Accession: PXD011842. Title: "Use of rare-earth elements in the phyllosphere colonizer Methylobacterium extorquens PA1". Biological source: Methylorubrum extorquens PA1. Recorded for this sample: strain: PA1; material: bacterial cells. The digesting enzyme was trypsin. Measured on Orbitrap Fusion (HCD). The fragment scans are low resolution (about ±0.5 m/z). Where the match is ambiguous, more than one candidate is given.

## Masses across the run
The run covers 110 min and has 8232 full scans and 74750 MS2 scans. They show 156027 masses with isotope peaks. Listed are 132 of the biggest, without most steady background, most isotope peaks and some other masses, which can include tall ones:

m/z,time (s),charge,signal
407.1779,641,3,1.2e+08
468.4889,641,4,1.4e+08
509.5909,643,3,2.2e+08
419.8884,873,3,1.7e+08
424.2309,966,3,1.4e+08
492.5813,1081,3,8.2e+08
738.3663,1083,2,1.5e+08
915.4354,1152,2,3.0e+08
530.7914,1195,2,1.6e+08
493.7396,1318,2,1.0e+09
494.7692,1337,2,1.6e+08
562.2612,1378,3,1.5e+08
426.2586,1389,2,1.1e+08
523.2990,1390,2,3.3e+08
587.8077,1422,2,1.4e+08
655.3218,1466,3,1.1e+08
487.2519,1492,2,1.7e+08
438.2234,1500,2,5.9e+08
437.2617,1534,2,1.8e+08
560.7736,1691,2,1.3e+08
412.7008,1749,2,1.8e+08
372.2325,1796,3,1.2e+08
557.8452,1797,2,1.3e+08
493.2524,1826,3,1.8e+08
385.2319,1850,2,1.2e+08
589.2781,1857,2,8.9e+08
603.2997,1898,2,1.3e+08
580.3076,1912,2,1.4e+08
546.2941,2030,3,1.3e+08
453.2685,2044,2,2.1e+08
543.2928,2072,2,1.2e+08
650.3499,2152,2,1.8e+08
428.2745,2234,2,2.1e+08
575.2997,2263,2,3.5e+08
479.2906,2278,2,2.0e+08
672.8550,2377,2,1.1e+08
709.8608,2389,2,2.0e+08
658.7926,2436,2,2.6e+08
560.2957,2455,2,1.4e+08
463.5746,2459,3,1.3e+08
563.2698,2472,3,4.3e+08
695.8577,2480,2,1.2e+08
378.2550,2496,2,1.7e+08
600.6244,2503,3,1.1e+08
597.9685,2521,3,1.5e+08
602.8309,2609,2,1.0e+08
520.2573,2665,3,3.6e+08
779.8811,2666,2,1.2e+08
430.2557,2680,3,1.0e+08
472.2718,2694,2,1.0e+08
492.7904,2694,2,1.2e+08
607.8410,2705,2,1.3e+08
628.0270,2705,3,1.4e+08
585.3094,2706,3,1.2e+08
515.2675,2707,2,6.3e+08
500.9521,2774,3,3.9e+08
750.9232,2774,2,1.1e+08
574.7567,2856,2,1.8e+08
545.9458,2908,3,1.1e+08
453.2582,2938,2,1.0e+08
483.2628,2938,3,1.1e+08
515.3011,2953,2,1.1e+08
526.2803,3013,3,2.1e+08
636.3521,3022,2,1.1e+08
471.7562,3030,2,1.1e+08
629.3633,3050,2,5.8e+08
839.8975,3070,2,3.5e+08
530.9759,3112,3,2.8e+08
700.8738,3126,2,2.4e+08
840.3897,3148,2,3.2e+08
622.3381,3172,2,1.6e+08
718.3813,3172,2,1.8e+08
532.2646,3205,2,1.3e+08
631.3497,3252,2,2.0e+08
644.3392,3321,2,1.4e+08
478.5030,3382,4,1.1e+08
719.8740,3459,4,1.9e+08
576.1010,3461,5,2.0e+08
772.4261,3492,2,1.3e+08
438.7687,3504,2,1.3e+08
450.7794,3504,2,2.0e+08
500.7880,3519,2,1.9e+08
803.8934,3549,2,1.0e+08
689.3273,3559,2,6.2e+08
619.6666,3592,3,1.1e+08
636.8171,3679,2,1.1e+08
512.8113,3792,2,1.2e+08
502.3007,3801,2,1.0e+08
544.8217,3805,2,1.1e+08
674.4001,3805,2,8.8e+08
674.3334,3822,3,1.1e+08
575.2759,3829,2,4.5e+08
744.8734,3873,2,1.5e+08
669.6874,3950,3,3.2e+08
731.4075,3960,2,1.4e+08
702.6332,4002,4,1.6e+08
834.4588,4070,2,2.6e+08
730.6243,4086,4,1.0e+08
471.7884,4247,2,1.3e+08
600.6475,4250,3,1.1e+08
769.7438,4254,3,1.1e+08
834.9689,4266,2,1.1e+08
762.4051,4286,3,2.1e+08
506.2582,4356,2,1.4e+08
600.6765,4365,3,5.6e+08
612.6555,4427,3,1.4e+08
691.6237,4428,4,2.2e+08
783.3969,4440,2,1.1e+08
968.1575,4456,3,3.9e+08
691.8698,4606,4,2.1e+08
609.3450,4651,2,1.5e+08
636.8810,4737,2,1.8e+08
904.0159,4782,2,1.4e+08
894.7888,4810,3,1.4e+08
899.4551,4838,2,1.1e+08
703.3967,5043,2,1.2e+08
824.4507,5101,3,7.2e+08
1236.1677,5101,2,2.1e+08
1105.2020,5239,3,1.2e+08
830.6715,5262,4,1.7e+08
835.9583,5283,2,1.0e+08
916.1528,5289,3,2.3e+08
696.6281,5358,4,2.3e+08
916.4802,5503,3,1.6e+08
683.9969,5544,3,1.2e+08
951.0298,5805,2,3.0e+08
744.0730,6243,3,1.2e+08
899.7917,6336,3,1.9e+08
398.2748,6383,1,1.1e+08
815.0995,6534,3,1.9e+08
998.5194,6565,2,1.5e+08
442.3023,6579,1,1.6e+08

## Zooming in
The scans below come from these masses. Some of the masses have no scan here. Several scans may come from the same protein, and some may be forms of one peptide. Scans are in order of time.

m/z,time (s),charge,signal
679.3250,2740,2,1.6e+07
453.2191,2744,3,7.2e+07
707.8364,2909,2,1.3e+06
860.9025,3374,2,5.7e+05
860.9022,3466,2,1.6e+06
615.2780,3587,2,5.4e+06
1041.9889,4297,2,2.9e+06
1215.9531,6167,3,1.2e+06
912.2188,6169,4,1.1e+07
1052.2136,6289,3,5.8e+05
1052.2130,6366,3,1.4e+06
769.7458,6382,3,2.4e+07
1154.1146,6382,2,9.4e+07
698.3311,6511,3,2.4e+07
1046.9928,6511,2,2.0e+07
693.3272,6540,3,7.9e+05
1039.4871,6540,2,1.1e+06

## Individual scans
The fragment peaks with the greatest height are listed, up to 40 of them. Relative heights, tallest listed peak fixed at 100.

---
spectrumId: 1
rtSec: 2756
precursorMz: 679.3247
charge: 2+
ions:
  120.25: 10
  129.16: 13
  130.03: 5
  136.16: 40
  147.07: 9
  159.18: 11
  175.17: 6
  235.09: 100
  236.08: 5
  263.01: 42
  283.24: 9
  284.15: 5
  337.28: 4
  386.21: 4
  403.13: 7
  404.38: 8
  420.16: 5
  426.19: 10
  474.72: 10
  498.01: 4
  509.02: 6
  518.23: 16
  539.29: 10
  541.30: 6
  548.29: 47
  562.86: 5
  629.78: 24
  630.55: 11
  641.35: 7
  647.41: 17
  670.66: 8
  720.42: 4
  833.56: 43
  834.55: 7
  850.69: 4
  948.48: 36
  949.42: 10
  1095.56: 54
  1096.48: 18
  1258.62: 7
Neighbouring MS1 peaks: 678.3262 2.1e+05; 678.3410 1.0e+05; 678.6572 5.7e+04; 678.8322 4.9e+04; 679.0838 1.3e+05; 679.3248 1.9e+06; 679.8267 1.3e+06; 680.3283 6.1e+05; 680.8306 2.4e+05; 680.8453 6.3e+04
Fragment matches:
ion	m/z
a2	235.09
y8	1095.56
y8++	548.29
y6	833.56
b2	263.01
imm. Y	136.16
y7	948.48
y9++	629.78
y8 M+1	1096.48
y5	647.41
y4	518.23
y1-H2O	129.16
imm. W	159.18
imm. F	120.25
y7 M+1	949.42
y8-H2O++	539.29
y7++	474.72
y1	147.07
y6 M+1	834.55
y9	1258.62
y3	403.13
y3-NH3	386.21
Sequence: VYFDWEDQKK [99%]

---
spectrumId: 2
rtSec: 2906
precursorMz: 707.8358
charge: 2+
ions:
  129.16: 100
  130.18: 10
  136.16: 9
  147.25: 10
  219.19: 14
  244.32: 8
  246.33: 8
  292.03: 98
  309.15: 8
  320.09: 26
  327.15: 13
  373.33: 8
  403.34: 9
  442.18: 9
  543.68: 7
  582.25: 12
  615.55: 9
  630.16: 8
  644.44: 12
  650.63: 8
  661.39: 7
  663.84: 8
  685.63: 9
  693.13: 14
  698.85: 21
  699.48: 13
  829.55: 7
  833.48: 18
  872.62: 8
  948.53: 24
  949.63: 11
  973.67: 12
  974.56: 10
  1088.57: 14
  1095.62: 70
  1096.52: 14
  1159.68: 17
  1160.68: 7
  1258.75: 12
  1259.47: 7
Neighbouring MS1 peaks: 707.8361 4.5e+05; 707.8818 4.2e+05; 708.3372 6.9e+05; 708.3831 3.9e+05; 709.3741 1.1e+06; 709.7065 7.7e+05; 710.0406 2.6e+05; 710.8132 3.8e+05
Compared with scan 1, the neutral mass is about 57.02 Da heavier. Recurring here: that scan's y1, y3, y6, y7, y8 and y9. Moved by the same mass: scan 1's b2 to 320.09.
Fragment matches:
ion	m/z
a1	129.16
a2	292.03
y8	1095.62
b2	320.09
y7	948.53
p-H2O++	698.85
y6	833.48
y8 M+1	1096.52
y9	1258.75
b4	582.25
y7 M+1	949.63
y1	147.25
imm. Y	136.16
y3	403.34
Sequence: [Carbamidomethyl]-VYFDWEDQKK [80%]

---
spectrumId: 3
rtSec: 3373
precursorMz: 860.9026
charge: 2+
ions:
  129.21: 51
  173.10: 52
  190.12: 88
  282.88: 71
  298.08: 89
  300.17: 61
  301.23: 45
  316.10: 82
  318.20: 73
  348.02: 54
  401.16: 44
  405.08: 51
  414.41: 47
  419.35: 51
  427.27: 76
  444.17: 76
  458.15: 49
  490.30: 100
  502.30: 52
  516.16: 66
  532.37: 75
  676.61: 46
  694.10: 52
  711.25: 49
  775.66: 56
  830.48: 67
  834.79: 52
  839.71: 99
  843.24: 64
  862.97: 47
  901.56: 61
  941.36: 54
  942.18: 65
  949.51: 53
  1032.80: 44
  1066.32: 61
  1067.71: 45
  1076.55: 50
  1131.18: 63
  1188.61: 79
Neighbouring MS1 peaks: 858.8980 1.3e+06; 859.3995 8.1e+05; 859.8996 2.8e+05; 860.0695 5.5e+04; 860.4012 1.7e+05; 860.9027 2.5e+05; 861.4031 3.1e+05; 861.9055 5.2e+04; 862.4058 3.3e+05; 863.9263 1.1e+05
Fragment matches:
ion	m/z
b3-H2O	298.08
y1	190.12
b3	316.10
b10	1188.61
y2	318.20
y2-H2O	300.17
b4	502.30
y3	405.08
Sequence: ADEWKVDC[Carbamidomethyl]AIAGSQK[Carbamyl] [35%]

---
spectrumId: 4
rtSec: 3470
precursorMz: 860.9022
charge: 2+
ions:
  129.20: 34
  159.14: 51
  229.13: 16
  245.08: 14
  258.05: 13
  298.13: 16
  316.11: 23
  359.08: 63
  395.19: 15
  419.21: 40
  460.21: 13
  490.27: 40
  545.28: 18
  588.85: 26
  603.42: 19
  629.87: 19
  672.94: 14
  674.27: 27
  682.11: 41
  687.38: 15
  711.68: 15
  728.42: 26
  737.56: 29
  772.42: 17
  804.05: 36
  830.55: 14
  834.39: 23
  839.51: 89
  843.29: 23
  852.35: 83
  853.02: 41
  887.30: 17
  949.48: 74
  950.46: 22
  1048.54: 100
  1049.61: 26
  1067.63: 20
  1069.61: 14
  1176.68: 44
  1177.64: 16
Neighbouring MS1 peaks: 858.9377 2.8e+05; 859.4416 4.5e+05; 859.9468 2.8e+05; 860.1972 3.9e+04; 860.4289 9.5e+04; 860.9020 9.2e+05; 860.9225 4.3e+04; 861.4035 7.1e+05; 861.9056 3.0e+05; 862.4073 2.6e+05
Fragment matches:
ion	m/z
y10	1048.54
y9	949.48
b3	359.08
imm. W	159.14
y11	1176.68
y12++	682.11
y5	490.27
y4	419.21
y14++	804.05
y1-H2O	129.20
y13-H2O++	737.56
y7	674.27
y10 M+1	1049.61
y11++	588.85
y8	834.39
y9 M+1	950.46
y6	603.42
b4	545.28
b6	772.42
b7	887.30
y11 M+1	1177.64
y12-H2O++	672.94
Sequence: [Carbamyl]-ADEWKVDC[Carbamidomethyl]AIAGSQK [85%]

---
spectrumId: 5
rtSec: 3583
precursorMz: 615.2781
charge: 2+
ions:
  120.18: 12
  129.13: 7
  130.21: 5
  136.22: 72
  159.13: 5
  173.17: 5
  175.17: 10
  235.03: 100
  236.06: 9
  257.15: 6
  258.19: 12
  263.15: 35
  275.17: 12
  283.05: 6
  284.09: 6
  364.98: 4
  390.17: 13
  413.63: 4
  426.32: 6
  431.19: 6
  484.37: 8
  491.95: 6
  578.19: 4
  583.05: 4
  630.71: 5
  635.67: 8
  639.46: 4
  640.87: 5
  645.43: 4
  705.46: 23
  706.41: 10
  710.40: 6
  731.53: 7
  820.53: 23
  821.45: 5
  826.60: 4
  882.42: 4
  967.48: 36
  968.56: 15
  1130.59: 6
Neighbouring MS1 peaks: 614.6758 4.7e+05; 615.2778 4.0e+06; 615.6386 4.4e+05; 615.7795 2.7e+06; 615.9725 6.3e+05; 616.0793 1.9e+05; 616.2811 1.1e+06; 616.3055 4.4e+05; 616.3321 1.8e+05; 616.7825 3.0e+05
Relative to scan 1, this peptide measures about 128.09 Da lighter. The peaks in common include scan 1's b2. Moved by the same mass: that scan's y3 to 275.17 (y2 here), y4 to 390.17 (y3 here), y6 to 705.46 (y5 here), y7 to 820.53 (y6 here), y8 to 967.48 (y7 here).
Fragment matches:
ion	m/z
a2	235.03
imm. Y	136.22
y7	967.48
b2	263.15
y5	705.46
y6	820.53
y7 M+1	968.56
y3	390.17
y2	275.17
y2-NH3	258.19
imm. F	120.18
y5 M+1	706.41
y7++	484.37
y1-H2O	129.13
y2-H2O	257.15
y8	1130.59
imm. W	159.13
y6 M+1	821.45
Sequence: VYFDWEDQK [99%]

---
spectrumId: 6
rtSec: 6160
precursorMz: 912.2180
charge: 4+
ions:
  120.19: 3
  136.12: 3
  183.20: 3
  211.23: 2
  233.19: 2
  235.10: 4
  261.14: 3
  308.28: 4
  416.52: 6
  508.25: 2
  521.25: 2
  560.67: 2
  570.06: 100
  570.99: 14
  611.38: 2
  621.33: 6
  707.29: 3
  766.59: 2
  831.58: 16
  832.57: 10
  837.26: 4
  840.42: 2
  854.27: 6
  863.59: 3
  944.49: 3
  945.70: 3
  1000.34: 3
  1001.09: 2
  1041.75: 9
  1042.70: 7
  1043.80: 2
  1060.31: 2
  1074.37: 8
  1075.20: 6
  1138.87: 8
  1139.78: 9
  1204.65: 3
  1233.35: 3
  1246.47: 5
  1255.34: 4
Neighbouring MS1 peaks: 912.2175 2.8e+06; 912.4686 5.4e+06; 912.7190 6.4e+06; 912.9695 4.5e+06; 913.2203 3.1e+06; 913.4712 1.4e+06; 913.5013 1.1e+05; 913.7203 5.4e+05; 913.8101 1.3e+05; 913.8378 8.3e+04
Fragment matches:
ion	m/z
y10++	570.06
y7	831.58
y7 M+1	832.57
y9	1041.75
y10	1138.87
y9 M+1	1042.70
y7++	416.52
y5	621.33
a2	235.10
y8	944.49
imm. F	120.19
imm. Y	136.12
b6	840.42
y4	508.25
Sequence: VYFDWEDQKKQNPTGYFPYTPPLPLLYGLR [90%]

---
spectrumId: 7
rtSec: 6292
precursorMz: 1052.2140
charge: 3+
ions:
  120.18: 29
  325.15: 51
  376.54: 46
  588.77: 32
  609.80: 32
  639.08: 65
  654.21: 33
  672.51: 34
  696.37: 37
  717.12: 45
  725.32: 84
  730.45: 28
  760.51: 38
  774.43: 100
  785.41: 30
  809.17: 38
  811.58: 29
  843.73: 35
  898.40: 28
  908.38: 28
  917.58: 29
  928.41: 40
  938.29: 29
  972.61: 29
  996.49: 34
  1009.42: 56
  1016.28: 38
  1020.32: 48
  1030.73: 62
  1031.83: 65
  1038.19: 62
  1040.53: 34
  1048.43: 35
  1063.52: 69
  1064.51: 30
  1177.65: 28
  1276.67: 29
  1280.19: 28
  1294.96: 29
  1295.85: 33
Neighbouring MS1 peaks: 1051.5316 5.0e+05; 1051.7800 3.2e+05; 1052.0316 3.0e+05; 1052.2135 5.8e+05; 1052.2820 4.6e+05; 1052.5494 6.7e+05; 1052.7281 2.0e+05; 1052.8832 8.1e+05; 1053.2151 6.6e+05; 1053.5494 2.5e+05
Fragment matches:
ion	m/z
b16++	774.43
b15++	725.32
y8 or y19++	1063.52
b13++	639.08
b11	1030.73
y2	376.54
b17-H2O++	809.17
b14++	696.37
b10	917.58
imm. F	120.18
b13	1276.67
b12	1177.65
Sequence: AIDAAGHPALLFVDGVSSIGSLPFKADEWK[Carbamyl] [30%]; or AIDAAGHPALLFVDGVSSIGSLPFK[Carbamyl]ADEWK [5%]
Too few site-determining ions to place the modification firmly.

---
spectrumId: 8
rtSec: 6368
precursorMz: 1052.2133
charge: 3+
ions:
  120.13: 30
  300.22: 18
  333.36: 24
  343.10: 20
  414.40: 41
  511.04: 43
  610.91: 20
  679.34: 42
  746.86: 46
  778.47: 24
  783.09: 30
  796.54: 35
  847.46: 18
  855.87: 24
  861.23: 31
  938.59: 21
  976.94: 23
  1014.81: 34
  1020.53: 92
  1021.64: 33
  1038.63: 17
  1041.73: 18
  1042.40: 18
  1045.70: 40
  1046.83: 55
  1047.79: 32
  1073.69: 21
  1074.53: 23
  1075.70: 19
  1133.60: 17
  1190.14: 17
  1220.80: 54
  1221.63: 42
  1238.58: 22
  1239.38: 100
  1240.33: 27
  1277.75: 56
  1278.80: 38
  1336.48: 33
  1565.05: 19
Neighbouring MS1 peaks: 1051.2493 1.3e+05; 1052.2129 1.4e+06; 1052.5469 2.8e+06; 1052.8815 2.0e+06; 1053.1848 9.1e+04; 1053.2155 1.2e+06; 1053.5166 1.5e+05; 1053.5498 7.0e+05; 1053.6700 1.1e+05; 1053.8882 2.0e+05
Fragment matches:
ion	m/z
y8	1020.53
y11	1277.75
y10 or b12	1220.80
b15++	746.86
y8++	511.04
b7	679.34
b4	414.40
y11 M+1	1278.80
y8 M+1	1021.64
y16++	861.23
y14++	783.09
imm. F	120.13
y2	333.36
y28+++	976.94
y23++	1238.58
y27+++	938.59
b11	1073.69
b12++ or y10++	610.91
y14	1565.05
b9	847.46
y19++	1041.73
y22++ or b24++	1190.14
y9	1133.60
Sequence: [Carbamyl]-AIDAAGHPALLFVDGVSSIGSLPFKADEWK [30%]

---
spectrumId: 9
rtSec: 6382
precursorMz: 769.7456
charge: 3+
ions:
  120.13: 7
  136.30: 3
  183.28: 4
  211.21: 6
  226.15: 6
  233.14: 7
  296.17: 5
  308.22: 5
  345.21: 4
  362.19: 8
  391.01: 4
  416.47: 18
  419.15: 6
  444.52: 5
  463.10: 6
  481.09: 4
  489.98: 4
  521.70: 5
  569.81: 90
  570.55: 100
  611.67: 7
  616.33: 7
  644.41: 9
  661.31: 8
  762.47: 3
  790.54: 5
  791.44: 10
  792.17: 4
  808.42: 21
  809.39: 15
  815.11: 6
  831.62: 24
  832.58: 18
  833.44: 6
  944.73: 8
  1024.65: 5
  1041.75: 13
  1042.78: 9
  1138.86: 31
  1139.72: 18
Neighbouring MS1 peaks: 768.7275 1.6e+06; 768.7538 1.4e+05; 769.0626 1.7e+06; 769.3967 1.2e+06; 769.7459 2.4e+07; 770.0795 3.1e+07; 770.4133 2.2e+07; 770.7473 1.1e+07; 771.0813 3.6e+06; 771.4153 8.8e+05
Relative to scan 6, this peptide measures about 1338.63 Da lighter. Recurring here: that scan's y7, y7++, y8, y9, y10 and y10++.
Fragment matches:
ion	m/z
y10++	569.81
y10	1138.86
y7	831.62
b7	808.42
y10 M+1	1139.72
y7++	416.47
y9	1041.75
b7-NH3	791.44
b6-NH3	644.41
y9 M+1	1042.78
b6	661.31
y8	944.73
imm. F	120.13
y14-H2O++	815.11
b2-NH3	226.15
b7-H2O	790.54
y3	345.21
imm. Y	136.30
Sequence: QNPTGYFPYTPPLPLLYGLR [90%]

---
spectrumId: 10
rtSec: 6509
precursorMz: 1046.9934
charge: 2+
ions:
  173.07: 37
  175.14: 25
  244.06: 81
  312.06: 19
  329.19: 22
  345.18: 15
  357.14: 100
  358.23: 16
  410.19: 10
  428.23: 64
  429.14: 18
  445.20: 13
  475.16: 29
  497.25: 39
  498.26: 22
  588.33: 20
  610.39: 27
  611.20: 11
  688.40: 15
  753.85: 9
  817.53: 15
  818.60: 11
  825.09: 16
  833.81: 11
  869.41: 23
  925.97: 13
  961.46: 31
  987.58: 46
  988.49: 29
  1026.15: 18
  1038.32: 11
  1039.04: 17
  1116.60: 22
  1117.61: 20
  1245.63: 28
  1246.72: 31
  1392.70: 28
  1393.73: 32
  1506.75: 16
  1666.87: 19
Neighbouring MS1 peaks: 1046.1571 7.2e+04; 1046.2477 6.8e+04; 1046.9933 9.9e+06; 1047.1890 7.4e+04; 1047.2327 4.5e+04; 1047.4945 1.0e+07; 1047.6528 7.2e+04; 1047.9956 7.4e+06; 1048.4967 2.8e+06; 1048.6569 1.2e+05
Fragment matches:
ion	m/z
b3	357.14
b2	244.06
b4	428.23
y8	987.58
b1	173.07
y16++	961.46
y8 M+1	988.49
y3	475.16
y10	1245.63
y11	1392.70
y1	175.14
y9	1116.60
a3	329.19
b5	588.33
y9 M+1	1117.61
y2	312.06
b4 M+1	429.14
b3 M+1	358.23
y6	817.53
y5	688.40
p-H2O++	1038.32
b4-H2O	410.19
y12++	753.85
Sequence: [Carbamyl]-EALAC[Carbamidomethyl]LFEEGLENVYHR [90%]

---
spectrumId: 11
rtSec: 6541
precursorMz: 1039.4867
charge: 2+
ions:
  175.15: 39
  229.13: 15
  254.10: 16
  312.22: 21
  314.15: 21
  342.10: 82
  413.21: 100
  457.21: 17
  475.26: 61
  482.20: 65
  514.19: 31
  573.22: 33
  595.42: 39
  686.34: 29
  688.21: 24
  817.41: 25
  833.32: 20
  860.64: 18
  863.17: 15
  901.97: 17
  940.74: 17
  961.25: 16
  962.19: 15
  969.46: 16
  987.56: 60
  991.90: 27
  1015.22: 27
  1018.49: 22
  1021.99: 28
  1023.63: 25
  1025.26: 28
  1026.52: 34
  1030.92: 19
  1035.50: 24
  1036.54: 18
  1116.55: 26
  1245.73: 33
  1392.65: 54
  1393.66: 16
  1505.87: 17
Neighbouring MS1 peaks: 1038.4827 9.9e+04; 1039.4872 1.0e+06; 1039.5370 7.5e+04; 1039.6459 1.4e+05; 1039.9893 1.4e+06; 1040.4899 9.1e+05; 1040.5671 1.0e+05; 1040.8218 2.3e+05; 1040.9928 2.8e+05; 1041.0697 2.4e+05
Against scan 10, the neutral mass is about 15.01 Da lighter. Shared peaks include that scan's y2, y3, y6, y8, y9, y10, y11 and y16++. Shifted by that mass: scan 10's b2 to 229.13, b3 to 342.10, b4 to 413.21, b5 to 573.22.
Fragment matches:
ion	m/z
b4	413.21
b3	342.10
y3	475.26
y8	987.56
y11	1392.65
y1	175.15
b5	573.22
y10	1245.73
b6	686.34
y9	1116.55
y6	817.41
y2	312.22
a3	314.15
b7	833.32
y3-H2O	457.21
y12	1505.87
y11 M+1	1393.66
y16++	961.25
y8-H2O	969.46
b2	229.13
Sequence: [Formyl]-EALAC[Carbamidomethyl]LFEEGLENVYHR [90%]

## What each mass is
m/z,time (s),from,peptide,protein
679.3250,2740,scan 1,VYFDWEDQKK,Serine--glyoxylate aminotransferase (A0AAX3WMZ9)
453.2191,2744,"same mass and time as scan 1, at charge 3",VYFDWEDQKK,Serine--glyoxylate aminotransferase (A0AAX3WMZ9)
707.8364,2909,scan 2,[Carbamidomethyl]-VYFDWEDQKK (uncertain),"Serine--glyoxylate aminotransferase (A0AAX3WMZ9), if the peptide is right"
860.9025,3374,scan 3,ADEWKVDC[Carbamidomethyl]AIAGSQK[Carbamyl] (only a guess),"Serine--glyoxylate aminotransferase (A0AAX3WMZ9), if the peptide is right"
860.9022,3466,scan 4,[Carbamyl]-ADEWKVDC[Carbamidomethyl]AIAGSQK,Serine--glyoxylate aminotransferase (A0AAX3WMZ9)
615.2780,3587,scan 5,VYFDWEDQK,Serine--glyoxylate aminotransferase (A0AAX3WMZ9)
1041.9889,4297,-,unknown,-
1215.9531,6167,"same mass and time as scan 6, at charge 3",VYFDWEDQKKQNPTGYFPYTPPLPLLYGLR,Serine--glyoxylate aminotransferase (A0AAX3WMZ9)
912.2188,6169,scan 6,VYFDWEDQKKQNPTGYFPYTPPLPLLYGLR,Serine--glyoxylate aminotransferase (A0AAX3WMZ9)
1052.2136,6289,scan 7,AIDAAGHPALLFVDGVSSIGSLPFKADEWK[Carbamyl] (only a guess),"Serine--glyoxylate aminotransferase (A0AAX3WMZ9), if the peptide is right"
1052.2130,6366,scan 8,[Carbamyl]-AIDAAGHPALLFVDGVSSIGSLPFKADEWK (only a guess),"Serine--glyoxylate aminotransferase (A0AAX3WMZ9), if the peptide is right"
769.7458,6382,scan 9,QNPTGYFPYTPPLPLLYGLR,Serine--glyoxylate aminotransferase (A0AAX3WMZ9)
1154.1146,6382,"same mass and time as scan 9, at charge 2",QNPTGYFPYTPPLPLLYGLR,Serine--glyoxylate aminotransferase (A0AAX3WMZ9)
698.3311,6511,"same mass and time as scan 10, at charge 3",[Carbamyl]-EALAC[Carbamidomethyl]LFEEGLENVYHR,Serine--glyoxylate aminotransferase (A0AAX3WMZ9)
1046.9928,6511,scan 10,[Carbamyl]-EALAC[Carbamidomethyl]LFEEGLENVYHR,Serine--glyoxylate aminotransferase (A0AAX3WMZ9)
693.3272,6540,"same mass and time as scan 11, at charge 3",[Formyl]-EALAC[Carbamidomethyl]LFEEGLENVYHR,Serine--glyoxylate aminotransferase (A0AAX3WMZ9)
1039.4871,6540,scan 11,[Formyl]-EALAC[Carbamidomethyl]LFEEGLENVYHR,Serine--glyoxylate aminotransferase (A0AAX3WMZ9)

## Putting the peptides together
- Scans 1, 4, 5, 6, 9, 10 and 11: 6 peptides of Serine--glyoxylate aminotransferase (KEC54_10185, A0AAX3WMZ9, Methylorubrum extorquens). These scans cover residues 187-201 and 235-281 of its 402 residues. Scans 2, 3, 7 and 8 may belong here too.